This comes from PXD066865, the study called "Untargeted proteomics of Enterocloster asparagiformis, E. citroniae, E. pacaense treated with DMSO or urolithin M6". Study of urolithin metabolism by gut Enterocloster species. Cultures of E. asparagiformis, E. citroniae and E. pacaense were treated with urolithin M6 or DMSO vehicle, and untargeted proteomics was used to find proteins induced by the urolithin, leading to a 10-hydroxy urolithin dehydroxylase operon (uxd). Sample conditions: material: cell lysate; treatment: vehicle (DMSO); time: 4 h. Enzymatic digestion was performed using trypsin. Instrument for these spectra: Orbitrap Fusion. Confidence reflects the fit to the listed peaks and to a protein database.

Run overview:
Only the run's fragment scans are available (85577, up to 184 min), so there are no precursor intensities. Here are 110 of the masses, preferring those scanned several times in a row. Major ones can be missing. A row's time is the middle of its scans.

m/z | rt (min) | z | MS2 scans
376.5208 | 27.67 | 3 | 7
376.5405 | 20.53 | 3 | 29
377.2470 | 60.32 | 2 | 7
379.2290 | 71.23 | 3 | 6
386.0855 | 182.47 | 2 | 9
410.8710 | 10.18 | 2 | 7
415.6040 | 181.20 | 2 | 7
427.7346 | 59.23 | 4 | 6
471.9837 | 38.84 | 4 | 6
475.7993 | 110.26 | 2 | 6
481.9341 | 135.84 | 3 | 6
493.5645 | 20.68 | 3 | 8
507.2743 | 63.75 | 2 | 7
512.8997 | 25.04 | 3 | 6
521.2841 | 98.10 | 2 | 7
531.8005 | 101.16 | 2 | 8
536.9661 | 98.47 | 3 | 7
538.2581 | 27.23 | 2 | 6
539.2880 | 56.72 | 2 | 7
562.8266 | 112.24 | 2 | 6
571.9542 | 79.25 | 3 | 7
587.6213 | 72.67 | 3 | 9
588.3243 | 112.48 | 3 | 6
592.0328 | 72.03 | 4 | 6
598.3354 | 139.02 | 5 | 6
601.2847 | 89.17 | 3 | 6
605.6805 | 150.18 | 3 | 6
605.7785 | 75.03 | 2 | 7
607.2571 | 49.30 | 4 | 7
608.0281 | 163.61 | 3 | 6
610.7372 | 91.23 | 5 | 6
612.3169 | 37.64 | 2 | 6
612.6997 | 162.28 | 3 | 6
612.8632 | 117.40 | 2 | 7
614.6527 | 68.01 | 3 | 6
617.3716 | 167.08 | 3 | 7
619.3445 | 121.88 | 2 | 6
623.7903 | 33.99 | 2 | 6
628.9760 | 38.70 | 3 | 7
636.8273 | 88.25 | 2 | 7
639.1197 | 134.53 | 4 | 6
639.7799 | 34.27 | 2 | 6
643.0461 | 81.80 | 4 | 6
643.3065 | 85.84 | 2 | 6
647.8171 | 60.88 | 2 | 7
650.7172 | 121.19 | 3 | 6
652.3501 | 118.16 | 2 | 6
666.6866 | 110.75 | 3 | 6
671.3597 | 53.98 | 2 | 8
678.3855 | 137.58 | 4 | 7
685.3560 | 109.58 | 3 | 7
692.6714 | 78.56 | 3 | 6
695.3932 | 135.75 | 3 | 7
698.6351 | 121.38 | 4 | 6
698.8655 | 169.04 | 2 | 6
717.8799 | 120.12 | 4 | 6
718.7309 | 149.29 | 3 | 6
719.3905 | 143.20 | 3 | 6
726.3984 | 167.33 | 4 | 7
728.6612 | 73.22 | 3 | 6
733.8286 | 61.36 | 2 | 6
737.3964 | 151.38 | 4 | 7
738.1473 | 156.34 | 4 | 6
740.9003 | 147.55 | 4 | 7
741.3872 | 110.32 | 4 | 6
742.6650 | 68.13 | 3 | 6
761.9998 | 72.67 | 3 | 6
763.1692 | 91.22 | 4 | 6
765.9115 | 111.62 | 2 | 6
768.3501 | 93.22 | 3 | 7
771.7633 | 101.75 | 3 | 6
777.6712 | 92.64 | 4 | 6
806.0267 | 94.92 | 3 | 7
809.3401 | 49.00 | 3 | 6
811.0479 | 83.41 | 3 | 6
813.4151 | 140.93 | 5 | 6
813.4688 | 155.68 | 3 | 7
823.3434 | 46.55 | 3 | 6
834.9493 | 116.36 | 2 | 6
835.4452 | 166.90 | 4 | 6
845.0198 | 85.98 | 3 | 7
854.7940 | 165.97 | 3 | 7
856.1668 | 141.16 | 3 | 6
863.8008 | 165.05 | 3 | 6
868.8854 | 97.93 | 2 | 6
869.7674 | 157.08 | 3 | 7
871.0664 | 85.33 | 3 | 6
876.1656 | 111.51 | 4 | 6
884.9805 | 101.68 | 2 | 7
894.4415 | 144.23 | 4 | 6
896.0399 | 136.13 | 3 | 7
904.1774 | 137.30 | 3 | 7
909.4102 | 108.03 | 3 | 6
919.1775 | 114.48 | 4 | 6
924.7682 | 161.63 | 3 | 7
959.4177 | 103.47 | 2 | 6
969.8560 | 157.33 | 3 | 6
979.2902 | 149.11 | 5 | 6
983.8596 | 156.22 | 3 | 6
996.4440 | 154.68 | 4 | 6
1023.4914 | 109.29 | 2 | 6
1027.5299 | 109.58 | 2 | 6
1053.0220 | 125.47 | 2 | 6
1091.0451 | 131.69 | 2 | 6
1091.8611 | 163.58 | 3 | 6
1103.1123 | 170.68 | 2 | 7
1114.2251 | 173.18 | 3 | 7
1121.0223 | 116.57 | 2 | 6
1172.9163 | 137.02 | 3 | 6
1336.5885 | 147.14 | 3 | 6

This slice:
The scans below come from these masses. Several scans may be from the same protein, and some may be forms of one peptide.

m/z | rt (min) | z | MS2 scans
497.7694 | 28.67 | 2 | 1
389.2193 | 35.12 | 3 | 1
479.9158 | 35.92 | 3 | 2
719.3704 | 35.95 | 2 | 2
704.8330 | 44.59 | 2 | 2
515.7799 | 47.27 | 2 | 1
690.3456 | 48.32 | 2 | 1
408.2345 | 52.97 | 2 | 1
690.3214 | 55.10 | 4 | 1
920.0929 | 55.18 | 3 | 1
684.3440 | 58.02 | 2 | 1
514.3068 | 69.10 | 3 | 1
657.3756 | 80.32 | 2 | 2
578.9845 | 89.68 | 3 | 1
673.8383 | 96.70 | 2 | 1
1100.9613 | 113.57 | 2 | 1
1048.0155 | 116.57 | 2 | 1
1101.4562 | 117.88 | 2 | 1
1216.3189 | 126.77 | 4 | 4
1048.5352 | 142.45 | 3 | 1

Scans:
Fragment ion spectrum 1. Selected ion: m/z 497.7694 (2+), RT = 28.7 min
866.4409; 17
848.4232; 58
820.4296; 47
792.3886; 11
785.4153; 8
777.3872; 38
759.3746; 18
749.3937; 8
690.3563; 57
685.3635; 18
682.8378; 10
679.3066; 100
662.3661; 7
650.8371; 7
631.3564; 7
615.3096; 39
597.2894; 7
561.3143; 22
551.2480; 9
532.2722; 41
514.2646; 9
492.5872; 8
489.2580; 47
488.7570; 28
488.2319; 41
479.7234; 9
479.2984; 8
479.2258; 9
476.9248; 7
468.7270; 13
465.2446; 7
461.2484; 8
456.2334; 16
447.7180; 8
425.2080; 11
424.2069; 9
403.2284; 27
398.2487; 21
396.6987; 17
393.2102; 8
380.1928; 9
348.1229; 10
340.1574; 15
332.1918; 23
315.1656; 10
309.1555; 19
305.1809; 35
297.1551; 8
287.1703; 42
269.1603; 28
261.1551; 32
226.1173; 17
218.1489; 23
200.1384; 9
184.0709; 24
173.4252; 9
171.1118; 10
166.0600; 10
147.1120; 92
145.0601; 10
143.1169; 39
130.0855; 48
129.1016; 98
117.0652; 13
Peaks accounted for:
m/z 147.11: y1 +K
m/z 218.15: y2 +A
m/z 305.18: y3 +S
m/z 597.29: y5 +YE
m/z 398.25: b3 +RLQ
m/z 561.31: b4 +Y
m/z 690.36: b5 +E
m/z 777.39: b6 +S
m/z 848.42: b7 +A
m/z 129.10: y1-H2O
m/z 130.09: y1-NH3
m/z 200.14: y2-H2O
m/z 287.17: y3-H2O
m/z 759.37: b6-H2O
m/z 380.19: b6-H2O²⁺
m/z 749.39: a6
m/z 820.43: a7
m/z 488.76: precursor-H2O²⁺
m/z 489.26: precursor-NH3²⁺
Likeliest peptide: RLQYESAK, very strong
Source protein: Efflux RND transporter periplasmic adaptor subunit (GPL26_23830, A0A3E2VCE9, Enterocloster citroniae)
Likely interfering peptide: GSGIM[Oxidation]EAANK (2+, m/z 497.24): b2 145.06, y2 261.16, b4 315.17, y3 332.19, y4 403.23, y5 532.27, y6 679.31, y7 792.39

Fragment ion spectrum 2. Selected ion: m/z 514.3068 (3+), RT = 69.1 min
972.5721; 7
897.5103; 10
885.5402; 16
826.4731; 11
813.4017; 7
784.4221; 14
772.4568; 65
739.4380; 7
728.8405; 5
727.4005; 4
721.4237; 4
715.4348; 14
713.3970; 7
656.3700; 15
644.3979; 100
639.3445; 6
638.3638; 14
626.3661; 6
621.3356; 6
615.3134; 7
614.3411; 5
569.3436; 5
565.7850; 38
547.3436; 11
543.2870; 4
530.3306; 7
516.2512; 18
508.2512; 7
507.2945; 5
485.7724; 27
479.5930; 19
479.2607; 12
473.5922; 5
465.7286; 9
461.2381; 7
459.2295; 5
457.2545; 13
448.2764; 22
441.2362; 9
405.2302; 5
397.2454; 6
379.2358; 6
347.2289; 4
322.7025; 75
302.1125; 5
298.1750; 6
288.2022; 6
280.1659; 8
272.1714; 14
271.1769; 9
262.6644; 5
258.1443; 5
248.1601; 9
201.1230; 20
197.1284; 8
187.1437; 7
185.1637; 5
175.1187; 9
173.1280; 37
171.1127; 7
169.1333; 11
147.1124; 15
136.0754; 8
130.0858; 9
Peaks accounted for:
m/z 147.11: y1 +K
m/z 248.16: y2 +T
m/z 347.23: y3 +V
m/z 448.28: y4 +T
m/z 547.34: y5 +V
m/z 644.40: y6 +P
m/z 322.70: y6²⁺
m/z 715.43: y7 +A
m/z 772.46: y8 +G
m/z 885.54: y9 +L
m/z 972.57: y10 +S
m/z 721.42: y14²⁺
m/z 569.34: b5
m/z 656.37: b6 +S
m/z 826.47: b8 +LG
m/z 897.51: b9 +A
m/z 130.09: y1-NH3
m/z 638.36: b6-H2O
m/z 639.34: b6-NH3
m/z 405.23: b8-NH3²⁺
m/z 169.13: internal-PV-CO
m/z 171.11: internal-LG
m/z 173.13: internal-LS-CO
m/z 197.13: internal-PV
m/z 201.12: internal-LS
m/z 258.14: internal-SLG
m/z 280.17: internal-PVT-H2O
m/z 298.18: internal-PVT
m/z 397.25: internal-PVTV
Likeliest peptide: VKNNLSLGAPVTVTK, very strong
Source protein: Efflux RND transporter periplasmic adaptor subunit (GPL26_23830, A0A3E2VCE9, Enterocloster citroniae)

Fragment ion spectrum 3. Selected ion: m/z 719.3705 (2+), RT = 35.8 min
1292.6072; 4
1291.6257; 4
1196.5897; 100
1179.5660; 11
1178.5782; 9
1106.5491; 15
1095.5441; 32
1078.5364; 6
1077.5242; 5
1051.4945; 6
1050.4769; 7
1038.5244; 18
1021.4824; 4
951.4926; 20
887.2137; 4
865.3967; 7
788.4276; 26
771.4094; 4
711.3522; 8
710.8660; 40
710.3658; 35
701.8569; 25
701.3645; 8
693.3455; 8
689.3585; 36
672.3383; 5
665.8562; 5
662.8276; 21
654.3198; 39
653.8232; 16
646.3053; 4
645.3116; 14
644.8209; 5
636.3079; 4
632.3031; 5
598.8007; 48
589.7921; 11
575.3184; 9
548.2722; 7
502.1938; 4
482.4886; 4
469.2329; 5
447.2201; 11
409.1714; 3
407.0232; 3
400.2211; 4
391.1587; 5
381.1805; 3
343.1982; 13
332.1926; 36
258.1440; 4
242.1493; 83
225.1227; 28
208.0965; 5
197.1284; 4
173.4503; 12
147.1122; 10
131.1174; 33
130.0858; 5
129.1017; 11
Peaks accounted for:
m/z 147.11: y1 +K
m/z 332.19: y3 +GQ
m/z 447.22: y4 +D
m/z 575.32: y5 +K
m/z 689.36: y6 +N
m/z 788.43: y7 +V
m/z 951.49: y8 +Y
m/z 1038.52: y9 +S
m/z 1095.54: y10 +G
m/z 548.27: y10²⁺
m/z 1196.59: y11 +T
m/z 598.80: y11²⁺
m/z 662.83: y12²⁺ +Q
m/z 242.15: b2 +LQ
m/z 343.20: b3 +T
m/z 400.22: b4 +G
m/z 1106.55: b10
m/z 1291.63: b12 +GQ
m/z 129.10: y1-H2O
m/z 130.09: y1-NH3
m/z 258.14: y2-NH3
m/z 672.34: y6-NH3
m/z 771.41: y7-NH3
m/z 1077.52: y10-H2O
m/z 1178.58: y11-H2O
m/z 1179.57: y11-NH3
m/z 589.79: y11-H2O²⁺
m/z 653.82: y12-H2O²⁺
m/z 654.32: y12-NH3²⁺
m/z 225.12: b2-NH3
m/z 632.30: b6-H2O
m/z 710.37: precursor-H2O²⁺
m/z 710.87: precursor-NH3²⁺
m/z 409.17: internal-TGSY
m/z 1078.54: y10-H2O M+1
Likeliest peptide: LQTGSYVNKDGQK, very strong
Source protein: Single-stranded DNA-binding protein (CLOSTASPAR_00444, C0CTZ5, [Clostridium] asparagiforme)

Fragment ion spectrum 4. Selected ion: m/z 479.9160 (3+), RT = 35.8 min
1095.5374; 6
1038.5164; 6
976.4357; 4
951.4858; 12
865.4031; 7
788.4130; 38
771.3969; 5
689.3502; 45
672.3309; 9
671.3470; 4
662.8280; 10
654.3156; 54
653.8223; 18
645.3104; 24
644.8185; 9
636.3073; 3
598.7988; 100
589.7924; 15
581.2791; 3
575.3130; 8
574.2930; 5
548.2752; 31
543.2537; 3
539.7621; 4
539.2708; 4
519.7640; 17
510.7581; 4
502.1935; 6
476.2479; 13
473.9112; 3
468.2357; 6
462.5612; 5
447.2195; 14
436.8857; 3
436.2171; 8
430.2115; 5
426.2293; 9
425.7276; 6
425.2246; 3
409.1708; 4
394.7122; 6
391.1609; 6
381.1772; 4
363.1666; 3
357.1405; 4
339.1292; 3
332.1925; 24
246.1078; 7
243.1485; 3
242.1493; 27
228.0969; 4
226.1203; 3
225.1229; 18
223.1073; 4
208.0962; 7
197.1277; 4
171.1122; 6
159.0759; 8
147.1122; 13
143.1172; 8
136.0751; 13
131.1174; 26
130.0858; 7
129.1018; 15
Same neutral mass as scan 3, at another charge and at about the same time. Shared peaks include scan 3's y6, y7, y8, y9, y10, y10²⁺, y11²⁺ and y12²⁺.
Peaks accounted for:
m/z 147.11: y1 +K
m/z 332.19: y3 +GQ
m/z 447.22: y4 +D
m/z 575.31: y5 +K
m/z 689.35: y6 +N
m/z 788.41: y7 +V
m/z 394.71: y7²⁺
m/z 951.49: y8 +Y
m/z 476.25: y8²⁺
m/z 1038.52: y9 +S
m/z 519.76: y9²⁺
m/z 1095.54: y10 +G
m/z 548.28: y10²⁺
m/z 598.80: y11²⁺ +T
m/z 662.83: y12²⁺ +Q
m/z 242.15: b2 +LQ
m/z 129.10: y1-H2O
m/z 130.09: y1-NH3
m/z 671.35: y6-H2O
m/z 672.33: y6-NH3
m/z 771.40: y7-NH3
m/z 510.76: y9-H2O²⁺
m/z 539.27: y10-H2O²⁺
m/z 539.76: y10-NH3²⁺
m/z 589.79: y11-H2O²⁺
m/z 653.82: y12-H2O²⁺
m/z 654.32: y12-NH3²⁺
m/z 225.12: b2-NH3
m/z 473.91: precursor-H2O³⁺
m/z 159.08: internal-TG
m/z 228.10: internal-TGS-H2O
m/z 246.11: internal-TGS
m/z 409.17: internal-TGSY
m/z 136.08: imm(Y)
Likeliest peptide: LQTGSYVNKDGQK, very strong
Source protein: Single-stranded DNA-binding protein (CLOSTASPAR_00444, C0CTZ5, [Clostridium] asparagiforme)

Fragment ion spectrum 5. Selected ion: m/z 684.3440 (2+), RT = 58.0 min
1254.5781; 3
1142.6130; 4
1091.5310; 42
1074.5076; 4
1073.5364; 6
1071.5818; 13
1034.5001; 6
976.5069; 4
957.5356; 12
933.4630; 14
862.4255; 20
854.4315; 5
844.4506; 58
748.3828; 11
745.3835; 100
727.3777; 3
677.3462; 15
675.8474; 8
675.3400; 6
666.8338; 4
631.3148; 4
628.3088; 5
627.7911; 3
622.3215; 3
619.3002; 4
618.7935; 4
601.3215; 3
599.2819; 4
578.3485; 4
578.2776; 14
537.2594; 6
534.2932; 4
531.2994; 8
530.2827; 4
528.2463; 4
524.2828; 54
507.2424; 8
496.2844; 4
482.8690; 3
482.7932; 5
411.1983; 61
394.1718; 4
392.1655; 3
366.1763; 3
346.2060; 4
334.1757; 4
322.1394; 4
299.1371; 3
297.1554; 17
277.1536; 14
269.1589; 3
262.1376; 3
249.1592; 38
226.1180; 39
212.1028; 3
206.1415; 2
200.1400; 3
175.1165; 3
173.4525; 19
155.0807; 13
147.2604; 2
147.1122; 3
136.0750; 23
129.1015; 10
Peaks accounted for:
m/z 147.11: y1 +K
m/z 262.14: y2 +D
m/z 507.24: y5 +SSA
m/z 578.28: y6 +A
m/z 677.35: y7 +V
m/z 748.38: y8 +A
m/z 862.43: y9 +N
m/z 933.46: y10 +A
m/z 1034.50: y11 +T
m/z 1091.53: y12 +G
m/z 277.15: b2 +LY
m/z 334.18: b3 +G
m/z 129.10: y1-H2O
m/z 1074.51: y12-NH3
m/z 537.26: y12-H2O²⁺
m/z 618.79: y13-H2O²⁺
m/z 249.16: a2
m/z 675.34: precursor-H2O²⁺
m/z 322.14: internal-YGT
m/z 136.08: imm(Y)
m/z 619.30: y13-H2O²⁺ M+1
m/z 675.85: precursor-H2O²⁺ M+1
Likeliest peptide: LYGTANAVASSADK, very strong
Source protein: Phosphoserine aminotransferase (serC, C0CZM7, [Clostridium] asparagiforme)

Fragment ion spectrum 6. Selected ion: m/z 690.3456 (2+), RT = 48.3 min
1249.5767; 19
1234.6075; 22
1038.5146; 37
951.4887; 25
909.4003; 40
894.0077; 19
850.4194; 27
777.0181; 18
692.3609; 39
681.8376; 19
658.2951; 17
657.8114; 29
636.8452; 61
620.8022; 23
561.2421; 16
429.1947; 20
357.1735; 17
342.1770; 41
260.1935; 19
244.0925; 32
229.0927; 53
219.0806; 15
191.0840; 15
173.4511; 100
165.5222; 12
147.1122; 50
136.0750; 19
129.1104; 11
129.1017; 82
Peaks accounted for:
m/z 147.11: y1 +K
m/z 692.36: y6
m/z 850.42: y8 +GT
m/z 951.49: y9 +T
m/z 1038.51: y10 +S
m/z 229.09: b2 +NN
m/z 342.18: b3 +L
m/z 129.10: y1-H2O
m/z 681.84: precursor-NH3²⁺
m/z 357.17: internal-TGTP
Likeliest peptide: NNLSTGTPVTM[Oxidation]TK, very strong
Source protein: a variant or close relative of Efflux RND transporter periplasmic adaptor subunit (GPL26_23830, A0A3E2VCE9, Enterocloster citroniae)

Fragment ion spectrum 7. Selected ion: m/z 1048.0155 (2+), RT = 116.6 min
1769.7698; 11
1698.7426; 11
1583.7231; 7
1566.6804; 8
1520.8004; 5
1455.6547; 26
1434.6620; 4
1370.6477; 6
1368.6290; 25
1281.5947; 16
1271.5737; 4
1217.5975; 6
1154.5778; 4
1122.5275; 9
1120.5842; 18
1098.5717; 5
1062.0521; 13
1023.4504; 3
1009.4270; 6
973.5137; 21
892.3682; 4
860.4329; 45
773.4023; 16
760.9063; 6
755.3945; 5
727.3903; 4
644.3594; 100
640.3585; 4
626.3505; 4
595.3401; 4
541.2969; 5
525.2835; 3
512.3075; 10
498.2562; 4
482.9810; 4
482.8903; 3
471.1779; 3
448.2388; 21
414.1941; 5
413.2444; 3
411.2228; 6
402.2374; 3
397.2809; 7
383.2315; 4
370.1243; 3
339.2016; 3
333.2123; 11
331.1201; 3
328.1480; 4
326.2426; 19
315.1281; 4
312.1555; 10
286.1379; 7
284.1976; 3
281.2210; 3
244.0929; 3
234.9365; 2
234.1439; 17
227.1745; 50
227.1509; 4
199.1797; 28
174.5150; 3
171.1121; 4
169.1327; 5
Peaks accounted for:
m/z 234.14: y2 +SK
m/z 333.21: y3 +V
m/z 448.24: y4 +D
m/z 644.36: y6 +PV
m/z 773.40: y7 +E
m/z 860.43: y8 +S
m/z 973.51: y9 +L
m/z 1120.58: y10 +F
m/z 1281.59: y11 +C[+58.0055]
m/z 1368.63: y12 +S
m/z 1455.65: y13 +S
m/z 1583.72: y14 +Q
m/z 1698.74: y15 +D
m/z 1769.77: y16 +A
m/z 227.17: b2 +LL
m/z 326.24: b3 +V
m/z 397.28: b4 +A
m/z 512.31: b5 +D
m/z 640.36: b6 +Q
m/z 727.39: b7 +S
m/z 626.35: y6-H2O
m/z 755.39: y7-H2O
m/z 1566.68: y14-NH3
m/z 1217.60: b11-H2O
m/z 199.18: a2
m/z 171.11: internal-VA
m/z 244.09: internal-DQ
m/z 284.20: internal-LVA
m/z 286.14: internal-VAD
m/z 312.16: internal-PVD
m/z 315.13: internal-ADQ
m/z 411.22: internal-PVDV
m/z 414.19: internal-VADQ
m/z 498.26: internal-PVDVS
Likeliest peptide: LLVADQSSC[+58.0055]FLSEPVDVSK, strong
Source protein: Phosphoserine aminotransferase (serC, C0CZM7, [Clostridium] asparagiforme)

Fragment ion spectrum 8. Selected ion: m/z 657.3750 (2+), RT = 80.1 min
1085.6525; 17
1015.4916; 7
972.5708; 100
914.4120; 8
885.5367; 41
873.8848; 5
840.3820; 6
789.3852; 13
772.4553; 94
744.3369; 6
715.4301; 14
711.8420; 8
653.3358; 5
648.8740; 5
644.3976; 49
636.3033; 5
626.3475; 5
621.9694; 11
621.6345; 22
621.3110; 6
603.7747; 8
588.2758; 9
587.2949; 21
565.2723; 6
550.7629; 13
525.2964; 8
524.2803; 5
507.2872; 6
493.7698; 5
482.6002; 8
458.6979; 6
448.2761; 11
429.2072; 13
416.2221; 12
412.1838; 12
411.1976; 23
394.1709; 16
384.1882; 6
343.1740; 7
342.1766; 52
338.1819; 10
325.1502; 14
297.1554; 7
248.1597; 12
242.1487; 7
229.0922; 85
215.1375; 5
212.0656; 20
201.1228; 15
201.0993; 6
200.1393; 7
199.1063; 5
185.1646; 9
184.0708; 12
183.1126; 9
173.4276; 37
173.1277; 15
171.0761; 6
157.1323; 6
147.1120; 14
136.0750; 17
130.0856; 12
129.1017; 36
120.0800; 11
Against scan 2, the neutral mass is about 227.16 Da lighter. The peaks in common include that scan's y1, y2, y4, y6, y7, y8, y9 and y10. Shifted by that mass: scan 2's b5 to 342.18 (b3 here), b6 to 429.21 (b4 here).
Peaks accounted for:
m/z 147.11: y1 +K
m/z 248.16: y2 +T
m/z 448.28: y4 +TV
m/z 644.40: y6 +PV
m/z 715.43: y7 +A
m/z 772.46: y8 +G
m/z 885.54: y9 +L
m/z 972.57: y10 +S
m/z 1085.65: y11 +L
m/z 229.09: b2 +NN
m/z 342.18: b3 +L
m/z 429.21: b4 +S
m/z 129.10: y1-H2O
m/z 130.09: y1-NH3
m/z 212.07: b2-NH3
m/z 325.15: b3-NH3
m/z 411.20: b4-H2O
m/z 412.18: b4-NH3
m/z 524.28: b5-H2O
m/z 201.10: a2
m/z 173.13: internal-LS-CO
m/z 183.11: internal-LS-H2O
m/z 201.12: internal-LS
m/z 242.15: internal-LGA
Likeliest peptide: NNLSLGAPVTVTK, very strong
Source protein: Efflux RND transporter periplasmic adaptor subunit (GPL26_23830, A0A3E2VCE9, Enterocloster citroniae)

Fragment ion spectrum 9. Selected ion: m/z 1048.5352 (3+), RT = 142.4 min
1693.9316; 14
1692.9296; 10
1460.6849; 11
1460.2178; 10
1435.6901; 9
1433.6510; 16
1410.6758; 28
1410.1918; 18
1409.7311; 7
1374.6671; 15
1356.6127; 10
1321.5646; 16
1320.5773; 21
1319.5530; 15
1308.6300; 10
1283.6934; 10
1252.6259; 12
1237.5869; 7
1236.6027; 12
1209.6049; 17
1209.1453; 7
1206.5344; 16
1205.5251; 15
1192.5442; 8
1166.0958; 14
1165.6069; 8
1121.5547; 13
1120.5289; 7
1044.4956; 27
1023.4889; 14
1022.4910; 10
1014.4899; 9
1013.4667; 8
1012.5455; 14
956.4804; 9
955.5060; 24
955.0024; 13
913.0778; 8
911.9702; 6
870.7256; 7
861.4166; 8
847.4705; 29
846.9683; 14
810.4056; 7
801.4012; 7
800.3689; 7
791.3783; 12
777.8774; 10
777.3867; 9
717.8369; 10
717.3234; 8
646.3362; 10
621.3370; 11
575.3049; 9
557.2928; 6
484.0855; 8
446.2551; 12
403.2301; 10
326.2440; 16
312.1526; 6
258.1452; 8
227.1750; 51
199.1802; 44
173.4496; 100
Relative to scan 7, this peptide measures about 1048.57 Da heavier. Shared peaks include scan 7's b2 and b3. Shifted by that mass: scan 7's y6 to 1692.93 (y16 here).
Peaks accounted for:
m/z 403.23: y4
m/z 621.34: y6 +FA
m/z 1692.93: y16
m/z 846.97: y16²⁺
m/z 955.00: y18²⁺ +SE
m/z 1252.63: y23²⁺
m/z 227.18: b2 +LL
m/z 326.24: b3 +V
m/z 1120.53: b20²⁺
m/z 258.15: y2-NH3
m/z 1433.65: b13-H2O
m/z 199.18: a2
m/z 312.15: internal-PVD
m/z 955.51: y18²⁺ M+1
m/z 1693.93: y16 M+1
Likeliest peptide: LLVADQSSC[+58.0055]FLSEPVDVSKYGLIFAGAQK, strong
Source protein: Phosphoserine aminotransferase (serC, C0CZM7, [Clostridium] asparagiforme)

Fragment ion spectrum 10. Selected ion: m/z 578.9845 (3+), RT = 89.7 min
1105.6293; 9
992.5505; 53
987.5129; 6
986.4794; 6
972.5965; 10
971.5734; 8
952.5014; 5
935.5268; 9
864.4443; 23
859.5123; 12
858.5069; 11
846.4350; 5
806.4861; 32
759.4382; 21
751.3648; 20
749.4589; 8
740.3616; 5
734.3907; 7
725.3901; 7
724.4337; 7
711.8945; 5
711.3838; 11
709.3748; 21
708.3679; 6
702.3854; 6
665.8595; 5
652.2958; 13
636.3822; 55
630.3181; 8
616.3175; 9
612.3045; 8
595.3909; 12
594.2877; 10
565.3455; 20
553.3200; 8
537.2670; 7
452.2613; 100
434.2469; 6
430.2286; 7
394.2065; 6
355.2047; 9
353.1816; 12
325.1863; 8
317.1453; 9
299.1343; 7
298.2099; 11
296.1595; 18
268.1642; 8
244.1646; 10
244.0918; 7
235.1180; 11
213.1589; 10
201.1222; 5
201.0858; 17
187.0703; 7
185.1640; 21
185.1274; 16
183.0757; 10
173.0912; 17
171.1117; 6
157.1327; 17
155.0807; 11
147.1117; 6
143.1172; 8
Peaks accounted for:
m/z 147.11: y1 +K
m/z 355.20: y3 +HA
m/z 452.26: y4 +P
m/z 565.35: y5 +I
m/z 636.38: y6 +A
m/z 749.46: y7 +I
m/z 806.49: y8 +G
m/z 935.53: y9 +E
m/z 992.55: y10 +G
m/z 1105.63: y11 +I
m/z 553.32: y11²⁺
m/z 711.38: y15²⁺
m/z 201.09: b2 +EA
m/z 630.32: b7
m/z 986.48: b11
m/z 201.12: y2-NH3
m/z 434.25: y4-H2O
m/z 702.39: y15-H2O²⁺
m/z 183.08: b2-H2O
m/z 296.16: b3-H2O
m/z 353.18: b4-H2O
m/z 612.30: b7-H2O
m/z 725.39: b8-H2O
m/z 173.09: a2
m/z 143.12: internal-LG-CO
m/z 157.13: internal-AL-CO
m/z 171.11: internal-LG
m/z 185.13: internal-AL
m/z 187.07: internal-GE
m/z 235.12: internal-PH
m/z 244.09: internal-GEG
m/z 298.21: internal-IAI
m/z 317.15: internal-GSTA
Likeliest peptide: EALGSTAIGEGIAIPHAK, very strong
Source protein: Fructose-specific PTS transporter subunit EIIC (WMQ36_06255, A0ABV1D2E6, Enterocloster hominis)

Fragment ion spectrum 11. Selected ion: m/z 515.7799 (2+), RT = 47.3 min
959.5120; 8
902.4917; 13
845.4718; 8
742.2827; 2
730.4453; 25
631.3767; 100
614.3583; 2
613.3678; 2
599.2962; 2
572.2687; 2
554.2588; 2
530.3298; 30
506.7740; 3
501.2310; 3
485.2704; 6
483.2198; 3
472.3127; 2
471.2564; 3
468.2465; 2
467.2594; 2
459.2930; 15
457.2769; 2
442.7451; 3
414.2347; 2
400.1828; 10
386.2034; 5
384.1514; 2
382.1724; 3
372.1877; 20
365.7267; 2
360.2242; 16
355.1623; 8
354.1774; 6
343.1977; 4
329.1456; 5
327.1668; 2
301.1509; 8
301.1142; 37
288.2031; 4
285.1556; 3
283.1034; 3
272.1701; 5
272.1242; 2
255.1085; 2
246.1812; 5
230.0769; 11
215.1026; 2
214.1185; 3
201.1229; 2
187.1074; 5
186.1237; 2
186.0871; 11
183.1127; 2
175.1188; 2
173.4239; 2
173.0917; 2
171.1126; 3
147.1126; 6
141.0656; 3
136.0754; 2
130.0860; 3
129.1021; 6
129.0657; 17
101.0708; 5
Peaks accounted for:
m/z 147.11: y1 +K
m/z 246.18: y2 +V
m/z 360.22: y3 +N
m/z 459.29: y4 +V
m/z 530.33: y5 +A
m/z 631.38: y6 +T
m/z 730.45: y7 +V
m/z 365.73: y7²⁺
m/z 845.47: y8 +D
m/z 902.49: y9 +G
m/z 959.51: y10 +G
m/z 129.07: b2 +AG
m/z 186.09: b3 +G
m/z 301.11: b4 +D
m/z 400.18: b5 +V
m/z 501.23: b6 +T
m/z 572.27: b7 +A
m/z 129.10: y1-H2O
m/z 130.09: y1-NH3
m/z 343.20: y3-NH3
m/z 613.37: y6-H2O
m/z 414.23: y8-H2O²⁺
m/z 442.75: y9-H2O²⁺
m/z 471.26: y10-H2O²⁺
m/z 283.10: b4-H2O
m/z 382.17: b5-H2O
m/z 483.22: b6-H2O
m/z 554.26: b7-H2O
m/z 101.07: a2
m/z 372.19: a5
m/z 506.77: precursor-H2O²⁺
m/z 171.11: internal-AV
m/z 173.09: internal-TA
m/z 183.11: internal-VT-H2O
m/z 186.12: internal-VN-CO
m/z 187.11: internal-DV-CO
m/z 201.12: internal-VT
m/z 214.12: internal-VN
m/z 215.10: internal-DV
m/z 230.08: internal-GGD
m/z 272.12: internal-GDV
m/z 285.16: internal-AVN
m/z 329.15: internal-GGDV
m/z 386.20: internal-TAVN
Likeliest peptide: AGGDVTAVNVK, very strong
Source protein: Efflux RND transporter periplasmic adaptor subunit (GPL26_23830, A0A3E2VCE9, Enterocloster citroniae)

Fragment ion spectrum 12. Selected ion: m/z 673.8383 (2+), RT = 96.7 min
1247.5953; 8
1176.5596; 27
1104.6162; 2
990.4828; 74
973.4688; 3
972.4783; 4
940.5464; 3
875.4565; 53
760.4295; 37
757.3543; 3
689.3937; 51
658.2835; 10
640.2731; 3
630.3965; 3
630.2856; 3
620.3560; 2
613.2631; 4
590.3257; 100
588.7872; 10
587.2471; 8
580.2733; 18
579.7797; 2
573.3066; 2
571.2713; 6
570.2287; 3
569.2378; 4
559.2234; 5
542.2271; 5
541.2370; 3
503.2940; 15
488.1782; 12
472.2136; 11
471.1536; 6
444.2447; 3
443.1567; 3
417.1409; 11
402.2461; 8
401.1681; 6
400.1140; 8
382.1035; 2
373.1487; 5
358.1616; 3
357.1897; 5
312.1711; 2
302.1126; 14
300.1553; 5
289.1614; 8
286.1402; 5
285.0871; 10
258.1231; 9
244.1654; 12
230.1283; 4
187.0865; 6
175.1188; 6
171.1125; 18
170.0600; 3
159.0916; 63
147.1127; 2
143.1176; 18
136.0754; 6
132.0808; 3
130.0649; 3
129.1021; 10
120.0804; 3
Peaks accounted for:
m/z 175.12: y1 +R
m/z 289.16: y2 +N
m/z 402.25: y3 +L
m/z 503.29: y4 +T
m/z 590.33: y5 +S
m/z 689.39: y6 +V
m/z 760.43: y7 +A
m/z 875.46: y8 +D
m/z 990.48: y9 +D
m/z 1176.56: y10 +W
m/z 588.79: y10²⁺
m/z 1247.60: y11 +A
m/z 171.11: b2 +VA
m/z 357.19: b3 +W
m/z 472.21: b4 +D
m/z 587.25: b5 +D
m/z 658.28: b6 +A
m/z 757.35: b7 +V
m/z 972.48: y9-H2O
m/z 973.47: y9-NH3
m/z 579.78: y10-H2O²⁺
m/z 580.27: y10-NH3²⁺
m/z 569.24: b5-H2O
m/z 640.27: b6-H2O
m/z 143.12: a2
m/z 630.29: a6
m/z 230.13: internal-AW-CO
m/z 258.12: internal-AW
m/z 286.14: internal-DAV
m/z 302.11: internal-WD
m/z 373.15: internal-AWD
m/z 401.17: internal-DDAV
m/z 417.14: internal-WDD
m/z 488.18: internal-AWDD
m/z 159.09: imm(W)
Likeliest peptide: VAWDDAVSTLNR, very strong
Source protein: Efflux RND transporter periplasmic adaptor subunit (GPL26_23830, A0A3E2VCE9, Enterocloster citroniae)

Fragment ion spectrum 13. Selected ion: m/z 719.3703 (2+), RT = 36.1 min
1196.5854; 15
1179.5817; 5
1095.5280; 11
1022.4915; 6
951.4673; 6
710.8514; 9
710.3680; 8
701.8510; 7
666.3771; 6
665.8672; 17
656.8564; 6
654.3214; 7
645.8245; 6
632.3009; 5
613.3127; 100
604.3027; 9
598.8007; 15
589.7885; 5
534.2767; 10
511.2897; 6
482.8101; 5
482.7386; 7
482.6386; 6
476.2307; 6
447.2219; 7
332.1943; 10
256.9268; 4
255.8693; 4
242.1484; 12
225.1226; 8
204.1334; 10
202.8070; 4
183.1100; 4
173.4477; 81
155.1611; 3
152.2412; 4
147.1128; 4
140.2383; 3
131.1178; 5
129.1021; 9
The same neutral mass as scan 4, at another charge and at about the same time. Recurring here: that scan's b2, y1, y3, y4, y10 and y11²⁺.
Peaks accounted for:
m/z 147.11: y1 +K
m/z 332.19: y3 +GQ
m/z 447.22: y4 +D
m/z 1095.53: y10
m/z 1196.59: y11 +T
m/z 598.80: y11²⁺
m/z 242.15: b2 +LQ
m/z 129.10: y1-H2O
m/z 1179.58: y11-NH3
m/z 589.79: y11-H2O²⁺
m/z 654.32: y12-NH3²⁺
m/z 225.12: b2-NH3
m/z 632.30: b6-H2O
m/z 710.37: precursor-H2O²⁺
m/z 710.85: precursor-NH3²⁺
Likeliest peptide: LQTGSYVNKDGQK, strong
Source protein: Single-stranded DNA-binding protein (CLOSTASPAR_00444, C0CTZ5, [Clostridium] asparagiforme)

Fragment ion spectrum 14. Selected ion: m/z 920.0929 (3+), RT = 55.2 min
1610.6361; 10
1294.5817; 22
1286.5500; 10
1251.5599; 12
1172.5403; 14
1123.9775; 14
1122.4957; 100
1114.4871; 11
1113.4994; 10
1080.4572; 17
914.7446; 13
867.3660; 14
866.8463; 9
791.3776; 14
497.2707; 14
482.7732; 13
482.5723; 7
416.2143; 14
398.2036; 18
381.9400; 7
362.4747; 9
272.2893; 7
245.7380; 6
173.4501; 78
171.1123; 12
Peaks accounted for:
m/z 1080.46: y11
m/z 1122.50: y22²⁺
m/z 1294.58: y26²⁺
m/z 171.11: b2 +AV
m/z 416.21: b5 +SGT
m/z 1113.50: b23²⁺
m/z 398.20: b5-H2O
m/z 497.27: b6-H2O
Likeliest peptide: AVSGTVPVYHHTGSEGVSSDSGNDSVGR, weak
Source protein: Fructose-specific PTS transporter subunit EIIC (WMQ36_06255, A0ABV1D2E6, Enterocloster hominis), if the peptide is right

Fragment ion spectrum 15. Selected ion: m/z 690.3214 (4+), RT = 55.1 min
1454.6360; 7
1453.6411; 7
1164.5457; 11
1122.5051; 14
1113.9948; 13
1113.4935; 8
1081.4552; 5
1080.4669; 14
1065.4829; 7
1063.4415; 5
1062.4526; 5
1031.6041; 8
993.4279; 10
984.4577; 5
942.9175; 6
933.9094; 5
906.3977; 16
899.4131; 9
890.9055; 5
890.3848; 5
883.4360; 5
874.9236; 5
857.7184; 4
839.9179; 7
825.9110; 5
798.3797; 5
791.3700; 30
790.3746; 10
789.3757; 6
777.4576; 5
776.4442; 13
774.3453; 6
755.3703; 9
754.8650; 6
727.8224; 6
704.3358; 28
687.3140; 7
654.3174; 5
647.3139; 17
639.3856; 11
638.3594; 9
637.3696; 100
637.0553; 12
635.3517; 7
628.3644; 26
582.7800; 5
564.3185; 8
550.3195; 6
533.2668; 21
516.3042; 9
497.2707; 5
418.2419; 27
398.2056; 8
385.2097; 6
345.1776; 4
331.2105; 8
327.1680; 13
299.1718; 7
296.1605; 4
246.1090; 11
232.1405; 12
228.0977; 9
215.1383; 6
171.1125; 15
Peaks accounted for:
m/z 232.14: y2 +GR
m/z 331.21: y3 +V
m/z 418.24: y4 +S
m/z 533.27: y5 +D
m/z 647.31: y6 +N
m/z 704.34: y7 +G
m/z 791.37: y8 +S
m/z 906.40: y9 +D
m/z 993.43: y10 +S
m/z 1080.47: y11 +S
m/z 942.92: y19²⁺
m/z 1122.51: y22²⁺ +PVY
m/z 171.11: b2 +AV
m/z 790.37: b16²⁺
m/z 839.92: b17²⁺ +V
m/z 883.44: b18²⁺ +S
m/z 984.46: b20²⁺ +SD
m/z 1113.49: b23²⁺ +SGN
m/z 687.31: y7-NH3
m/z 774.35: y8-NH3
m/z 1062.45: y11-H2O
m/z 1063.44: y11-NH3
m/z 933.91: y19-H2O²⁺
m/z 1113.99: y22-NH3²⁺
m/z 398.21: b5-H2O
m/z 497.27: b6-H2O
m/z 228.10: internal-SGT-H2O
m/z 246.11: internal-SGT
m/z 345.18: internal-VSGT
Likeliest peptide: AVSGTVPVYHHTGSEGVSSDSGNDSVGR, very strong
Source protein: Fructose-specific PTS transporter subunit EIIC (WMQ36_06255, A0ABV1D2E6, Enterocloster hominis)

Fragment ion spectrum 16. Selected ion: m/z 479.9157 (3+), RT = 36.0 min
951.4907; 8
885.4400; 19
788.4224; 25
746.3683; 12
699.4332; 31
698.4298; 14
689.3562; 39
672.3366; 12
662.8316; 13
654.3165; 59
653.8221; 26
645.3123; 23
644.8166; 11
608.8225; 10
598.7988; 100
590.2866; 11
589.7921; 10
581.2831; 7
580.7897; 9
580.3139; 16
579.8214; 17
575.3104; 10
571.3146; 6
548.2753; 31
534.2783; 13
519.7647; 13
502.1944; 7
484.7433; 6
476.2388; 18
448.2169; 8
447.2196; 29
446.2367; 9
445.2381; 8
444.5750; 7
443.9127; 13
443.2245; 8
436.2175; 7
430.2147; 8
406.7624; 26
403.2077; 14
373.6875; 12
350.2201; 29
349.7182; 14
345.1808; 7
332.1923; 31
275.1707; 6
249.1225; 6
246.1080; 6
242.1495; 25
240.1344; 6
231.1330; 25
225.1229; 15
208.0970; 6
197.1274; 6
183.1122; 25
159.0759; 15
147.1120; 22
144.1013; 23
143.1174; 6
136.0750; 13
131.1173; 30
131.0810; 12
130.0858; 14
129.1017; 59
Same neutral mass as scan 13, at another charge and at about the same time. The peaks in common include scan 13's b2, y1, y3, y4 and y11²⁺.
Peaks accounted for:
m/z 147.11: y1 +K
m/z 275.17: y2 +Q
m/z 332.19: y3 +G
m/z 447.22: y4 +D
m/z 575.31: y5 +K
m/z 689.36: y6 +N
m/z 345.18: y6²⁺
m/z 788.42: y7 +V
m/z 951.49: y8 +Y
m/z 519.76: y9²⁺ +S
m/z 548.28: y10²⁺ +G
m/z 598.80: y11²⁺ +T
m/z 662.83: y12²⁺ +Q
m/z 242.15: b2 +LQ
m/z 129.10: y1-H2O
m/z 130.09: y1-NH3
m/z 672.34: y6-NH3
m/z 589.79: y11-H2O²⁺
m/z 590.29: y11-NH3²⁺
m/z 653.82: y12-H2O²⁺
m/z 654.32: y12-NH3²⁺
m/z 225.12: b2-NH3
m/z 131.08: internal-TG-CO
m/z 159.08: internal-TG
m/z 246.11: internal-TGS
m/z 136.08: imm(Y)
Likeliest peptide: LQTGSYVNKDGQK, very strong
Source protein: Single-stranded DNA-binding protein (CLOSTASPAR_00444, C0CTZ5, [Clostridium] asparagiforme)

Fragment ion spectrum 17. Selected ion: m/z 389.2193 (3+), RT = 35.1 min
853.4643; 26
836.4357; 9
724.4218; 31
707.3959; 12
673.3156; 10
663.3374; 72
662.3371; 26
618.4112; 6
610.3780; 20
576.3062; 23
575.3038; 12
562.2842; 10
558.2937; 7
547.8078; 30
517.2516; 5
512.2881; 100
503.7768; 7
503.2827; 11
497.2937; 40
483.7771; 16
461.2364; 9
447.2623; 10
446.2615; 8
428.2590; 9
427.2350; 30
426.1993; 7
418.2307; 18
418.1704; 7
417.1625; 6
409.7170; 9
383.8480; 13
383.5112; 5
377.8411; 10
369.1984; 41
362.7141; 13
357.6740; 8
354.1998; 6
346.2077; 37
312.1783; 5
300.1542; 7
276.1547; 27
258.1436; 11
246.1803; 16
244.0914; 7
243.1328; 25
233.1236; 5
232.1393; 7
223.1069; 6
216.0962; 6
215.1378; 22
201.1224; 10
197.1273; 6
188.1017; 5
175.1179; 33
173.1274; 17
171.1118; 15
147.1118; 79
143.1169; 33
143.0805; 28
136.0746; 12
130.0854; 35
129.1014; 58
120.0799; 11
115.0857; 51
Peaks accounted for:
m/z 175.12: y1 +R
m/z 312.18: y2 +H
m/z 369.20: y3 +G
m/z 497.29: y4 +K
m/z 610.38: y5 +L
m/z 724.42: y6 +N
m/z 362.71: y6²⁺
m/z 853.46: y7 +E
m/z 427.24: y7²⁺
m/z 483.78: y8²⁺ +L
m/z 512.29: y9²⁺ +G
m/z 547.81: y10²⁺ +A
m/z 143.08: b2 +AA
m/z 707.40: y6-NH3
m/z 354.20: y6-NH3²⁺
m/z 836.44: y7-NH3
m/z 418.23: y7-H2O²⁺
m/z 503.28: y9-H2O²⁺
m/z 503.78: y9-NH3²⁺
m/z 115.09: a2
m/z 143.12: internal-GL-CO
m/z 171.11: internal-GL
m/z 215.14: internal-LE-CO
m/z 216.10: internal-EN-CO
m/z 243.13: internal-LE
m/z 244.09: internal-EN
m/z 300.15: internal-GLE
Likeliest peptide: AAGLENLKGHR, very strong
Source protein: Phosphoserine aminotransferase (serC, C0CZM7, [Clostridium] asparagiforme)

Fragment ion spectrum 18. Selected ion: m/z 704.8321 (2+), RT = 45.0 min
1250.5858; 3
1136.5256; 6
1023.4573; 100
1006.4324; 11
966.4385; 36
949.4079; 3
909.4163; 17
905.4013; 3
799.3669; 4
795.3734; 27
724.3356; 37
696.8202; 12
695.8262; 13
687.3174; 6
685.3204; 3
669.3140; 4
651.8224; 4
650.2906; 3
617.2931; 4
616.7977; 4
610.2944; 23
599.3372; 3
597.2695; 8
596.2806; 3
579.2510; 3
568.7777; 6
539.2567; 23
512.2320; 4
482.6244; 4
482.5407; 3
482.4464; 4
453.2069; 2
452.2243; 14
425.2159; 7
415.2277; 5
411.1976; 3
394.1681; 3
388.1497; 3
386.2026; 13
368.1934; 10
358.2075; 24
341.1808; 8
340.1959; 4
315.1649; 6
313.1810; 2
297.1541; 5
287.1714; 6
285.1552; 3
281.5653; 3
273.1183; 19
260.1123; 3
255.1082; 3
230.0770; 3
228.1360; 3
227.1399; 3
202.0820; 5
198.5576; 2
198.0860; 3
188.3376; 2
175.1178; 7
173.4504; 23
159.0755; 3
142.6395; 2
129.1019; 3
Peaks accounted for:
m/z 175.12: y1 +R
m/z 452.22: y4 +GGY
m/z 539.26: y5 +S
m/z 610.29: y6 +A
m/z 724.34: y7 +N
m/z 795.37: y8 +A
m/z 909.42: y9 +N
m/z 966.44: y10 +G
m/z 1023.46: y11 +G
m/z 512.23: y11²⁺
m/z 568.78: y12²⁺ +L
m/z 1250.59: y14 +GG
m/z 669.31: y15²⁺ +S
m/z 159.08: b2 +AS
m/z 273.12: b4 +GG
m/z 386.20: b5 +L
m/z 685.32: b9
m/z 799.37: b10 +N
m/z 949.41: y10-NH3
m/z 1006.43: y11-NH3
m/z 198.09: b3-H2O
m/z 255.11: b4-H2O
m/z 368.19: b5-H2O
m/z 425.22: b6-H2O
m/z 596.28: b8-H2O
m/z 358.21: a5
m/z 695.83: precursor-H2O²⁺
m/z 202.08: internal-SGG
m/z 228.14: internal-GGL
m/z 285.16: internal-GGLG
m/z 315.16: internal-SGGL
Likeliest peptide: ASGGLGGNANASGGYR, very strong
Source protein: Fructose-specific PTS transporter subunit EIIC (WMQ36_06255, A0ABV1D2E6, Enterocloster hominis)

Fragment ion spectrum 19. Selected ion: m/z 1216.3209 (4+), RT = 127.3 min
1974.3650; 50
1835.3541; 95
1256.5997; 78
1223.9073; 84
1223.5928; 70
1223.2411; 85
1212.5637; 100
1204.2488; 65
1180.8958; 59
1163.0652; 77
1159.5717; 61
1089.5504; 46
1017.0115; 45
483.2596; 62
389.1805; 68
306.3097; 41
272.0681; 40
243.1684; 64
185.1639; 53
Peaks accounted for: no ion series assigned
Likeliest peptide: unknown

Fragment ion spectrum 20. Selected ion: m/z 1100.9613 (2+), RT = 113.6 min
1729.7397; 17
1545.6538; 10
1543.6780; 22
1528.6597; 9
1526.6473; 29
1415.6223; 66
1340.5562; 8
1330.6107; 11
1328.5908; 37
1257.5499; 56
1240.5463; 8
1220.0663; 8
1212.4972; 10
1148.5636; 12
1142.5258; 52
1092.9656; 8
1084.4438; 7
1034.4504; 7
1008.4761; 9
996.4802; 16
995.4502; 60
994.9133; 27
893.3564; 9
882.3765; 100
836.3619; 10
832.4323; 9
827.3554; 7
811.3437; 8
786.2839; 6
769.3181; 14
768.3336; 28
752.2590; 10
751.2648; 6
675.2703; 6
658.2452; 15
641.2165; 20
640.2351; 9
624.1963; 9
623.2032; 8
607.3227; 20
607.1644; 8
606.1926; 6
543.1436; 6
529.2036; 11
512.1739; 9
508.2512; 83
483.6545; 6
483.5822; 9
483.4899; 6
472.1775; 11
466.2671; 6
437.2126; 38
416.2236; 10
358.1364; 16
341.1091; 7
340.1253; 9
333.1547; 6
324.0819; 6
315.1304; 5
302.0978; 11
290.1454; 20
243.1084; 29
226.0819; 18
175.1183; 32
Peaks accounted for:
m/z 175.12: y1 +R
m/z 290.15: y2 +D
m/z 437.21: y3 +F
m/z 508.25: y4 +A
m/z 607.32: y5 +V
m/z 768.33: y6 +C[+58.0055]
m/z 882.38: y7 +N
m/z 995.45: y8 +I
m/z 1142.53: y9 +F
m/z 1257.55: y10 +D
m/z 1328.59: y11 +A
m/z 1415.62: y12 +S
m/z 1543.68: y13 +Q
m/z 1729.74: y15 +GE
m/z 243.11: b2 +NQ
m/z 358.14: b3 +D
m/z 472.18: b4 +N
m/z 529.20: b5 +G
m/z 658.25: b6 +E
m/z 1526.65: y13-NH3
m/z 226.08: b2-NH3
m/z 340.13: b3-H2O
m/z 341.11: b3-NH3
m/z 512.17: b5-NH3
m/z 640.24: b6-H2O
m/z 641.22: b6-NH3
m/z 315.13: internal-GEQ
Likeliest peptide: NQDNGEQSADFINC[+58.0055]VAFDR, strong
Source protein: Single-stranded DNA-binding protein (CLOSTASPAR_00444, C0CTZ5, [Clostridium] asparagiforme)

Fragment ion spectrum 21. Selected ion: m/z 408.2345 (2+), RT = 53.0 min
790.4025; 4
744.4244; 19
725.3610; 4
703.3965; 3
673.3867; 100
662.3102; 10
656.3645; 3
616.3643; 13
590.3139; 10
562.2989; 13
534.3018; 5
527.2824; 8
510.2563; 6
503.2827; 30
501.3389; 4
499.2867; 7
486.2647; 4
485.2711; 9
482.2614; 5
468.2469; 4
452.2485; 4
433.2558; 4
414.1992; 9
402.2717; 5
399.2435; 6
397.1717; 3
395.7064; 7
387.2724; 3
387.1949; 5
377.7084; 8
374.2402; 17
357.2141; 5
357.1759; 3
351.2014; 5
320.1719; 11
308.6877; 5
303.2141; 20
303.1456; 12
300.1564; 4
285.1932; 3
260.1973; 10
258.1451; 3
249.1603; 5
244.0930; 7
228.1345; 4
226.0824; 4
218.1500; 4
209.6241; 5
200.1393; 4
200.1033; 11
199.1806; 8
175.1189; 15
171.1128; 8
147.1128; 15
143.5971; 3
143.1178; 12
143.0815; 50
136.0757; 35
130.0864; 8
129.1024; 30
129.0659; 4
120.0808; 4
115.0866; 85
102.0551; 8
Compared with scan 17, the neutral mass is about 350.18 Da lighter. The peaks in common include scan 17's b2. Shifted by that mass, divided by the ion's charge: scan 17's y4 to 147.11 (y1 here), y5 to 260.20 (y2 here), y6 to 374.24 (y3 here), y7 to 503.28 (y4 here), y8²⁺ to 308.69 (y5²⁺ here).
Peaks accounted for:
m/z 147.11: y1 +K
m/z 260.20: y2 +L
m/z 374.24: y3 +N
m/z 503.28: y4 +E
m/z 616.36: y5 +L
m/z 308.69: y5²⁺
m/z 673.39: y6 +G
m/z 744.42: y7 +A
m/z 143.08: b2 +AA
m/z 200.10: b3 +G
m/z 129.10: y1-H2O
m/z 130.09: y1-NH3
m/z 357.21: y3-NH3
m/z 485.27: y4-H2O
m/z 656.36: y6-NH3
m/z 115.09: a2
m/z 129.07: internal-AG
m/z 143.12: internal-GL-CO
m/z 171.11: internal-GL
m/z 200.14: internal-NL-CO
m/z 226.08: internal-EN-H2O
m/z 228.13: internal-NL
m/z 244.09: internal-EN
m/z 300.16: internal-GLE
m/z 357.18: internal-LEN
m/z 414.20: internal-GLEN
m/z 102.06: imm(E)
Likeliest peptide: AAGLENLK, very strong
Source protein: Phosphoserine aminotransferase (serC, C0CZM7, [Clostridium] asparagiforme)

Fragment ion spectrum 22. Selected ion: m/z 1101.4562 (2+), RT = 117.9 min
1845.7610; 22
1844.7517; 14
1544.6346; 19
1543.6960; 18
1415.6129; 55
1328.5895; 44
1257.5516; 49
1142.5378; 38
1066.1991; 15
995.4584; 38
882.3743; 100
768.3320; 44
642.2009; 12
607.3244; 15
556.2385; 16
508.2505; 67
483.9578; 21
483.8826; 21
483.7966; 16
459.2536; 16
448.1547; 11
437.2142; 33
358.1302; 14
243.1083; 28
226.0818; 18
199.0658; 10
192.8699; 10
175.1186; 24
Compared with scan 20, the neutral mass is about 0.99 Da heavier. Recurring here: scan 20's y3, y4, y6, y7, y8, y10, y11 and y12.
Peaks accounted for:
m/z 175.12: y1 +R
m/z 437.21: y3 +FD
m/z 508.25: y4 +A
m/z 768.33: y6 +C[+58.0055]V
m/z 882.37: y7 +N
m/z 995.46: y8 +I
m/z 1257.55: y10 +DF
m/z 1328.59: y11 +A
m/z 1415.61: y12 +S
m/z 243.11: b2 +NQ
m/z 226.08: b2-NH3
m/z 642.20: b6-NH3
Likeliest peptide: NQDN[+0.9840]GEQSADFINC[+58.0055]VAFDR, strong
Source protein: Single-stranded DNA-binding protein (CLOSTASPAR_00444, C0CTZ5, [Clostridium] asparagiforme)

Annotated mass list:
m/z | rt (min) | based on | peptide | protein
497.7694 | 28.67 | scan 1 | RLQYESAK | Efflux RND transporter periplasmic adaptor subunit (A0A3E2VCE9)
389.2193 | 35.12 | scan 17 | AAGLENLKGHR | serC
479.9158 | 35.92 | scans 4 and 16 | LQTGSYVNKDGQK | Single-stranded DNA-binding protein (C0CTZ5)
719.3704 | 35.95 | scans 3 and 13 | LQTGSYVNKDGQK | Single-stranded DNA-binding protein (C0CTZ5)
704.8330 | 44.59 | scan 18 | ASGGLGGNANASGGYR | Fructose-specific PTS transporter subunit EIIC (A0ABV1D2E6)
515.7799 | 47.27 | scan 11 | AGGDVTAVNVK | Efflux RND transporter periplasmic adaptor subunit (A0A3E2VCE9)
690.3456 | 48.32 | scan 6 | NNLSTGTPVTM[Oxidation]TK | a variant or close relative of Efflux RND transporter periplasmic adaptor subunit (A0A3E2VCE9)
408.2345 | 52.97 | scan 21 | AAGLENLK | serC
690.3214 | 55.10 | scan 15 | AVSGTVPVYHHTGSEGVSSDSGNDSVGR | Fructose-specific PTS transporter subunit EIIC (A0ABV1D2E6)
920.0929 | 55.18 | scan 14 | AVSGTVPVYHHTGSEGVSSDSGNDSVGR (uncertain) | Fructose-specific PTS transporter subunit EIIC (A0ABV1D2E6), if the peptide is right
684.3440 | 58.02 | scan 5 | LYGTANAVASSADK | serC
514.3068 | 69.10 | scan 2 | VKNNLSLGAPVTVTK | Efflux RND transporter periplasmic adaptor subunit (A0A3E2VCE9)
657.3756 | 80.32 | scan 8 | NNLSLGAPVTVTK | Efflux RND transporter periplasmic adaptor subunit (A0A3E2VCE9)
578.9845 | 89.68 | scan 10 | EALGSTAIGEGIAIPHAK | Fructose-specific PTS transporter subunit EIIC (A0ABV1D2E6)
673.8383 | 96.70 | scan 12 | VAWDDAVSTLNR | Efflux RND transporter periplasmic adaptor subunit (A0A3E2VCE9)
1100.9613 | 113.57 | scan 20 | NQDNGEQSADFINC[+58.0055]VAFDR | Single-stranded DNA-binding protein (C0CTZ5)
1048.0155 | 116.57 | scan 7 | LLVADQSSC[+58.0055]FLSEPVDVSK | serC
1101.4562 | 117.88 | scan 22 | NQDN[+0.9840]GEQSADFINC[+58.0055]VAFDR | Single-stranded DNA-binding protein (C0CTZ5)
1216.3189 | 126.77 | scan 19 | unassigned | -
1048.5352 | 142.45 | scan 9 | LLVADQSSC[+58.0055]FLSEPVDVSKYGLIFAGAQK | serC

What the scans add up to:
- Scans 1, 2, 6, 8, 11 and 12: 6 peptides of Efflux RND transporter periplasmic adaptor subunit (GPL26_23830, A0A3E2VCE9, Enterocloster citroniae) or of its close relatives.
- Scans 3, 4, 13, 16, 20 and 22: 2 peptides of Single-stranded DNA-binding protein (CLOSTASPAR_00444, C0CTZ5, [Clostridium] asparagiforme). These scans cover residues 41-59 and 80-92 of its 152 residues.
- Scans 5, 7, 9, 17 and 21: 5 peptides of Phosphoserine aminotransferase (serC, C0CZM7, [Clostridium] asparagiforme). These scans cover residues 111-124, 167-195 and 317-327 of its 361 residues.
- Scans 10, 15 and 18: 3 peptides of Fructose-specific PTS transporter subunit EIIC (WMQ36_06255, A0ABV1D2E6, Enterocloster hominis). These scans cover residues 52-69, 208-223 and 317-344 of its 689 residues. Scan 14 may belong here too.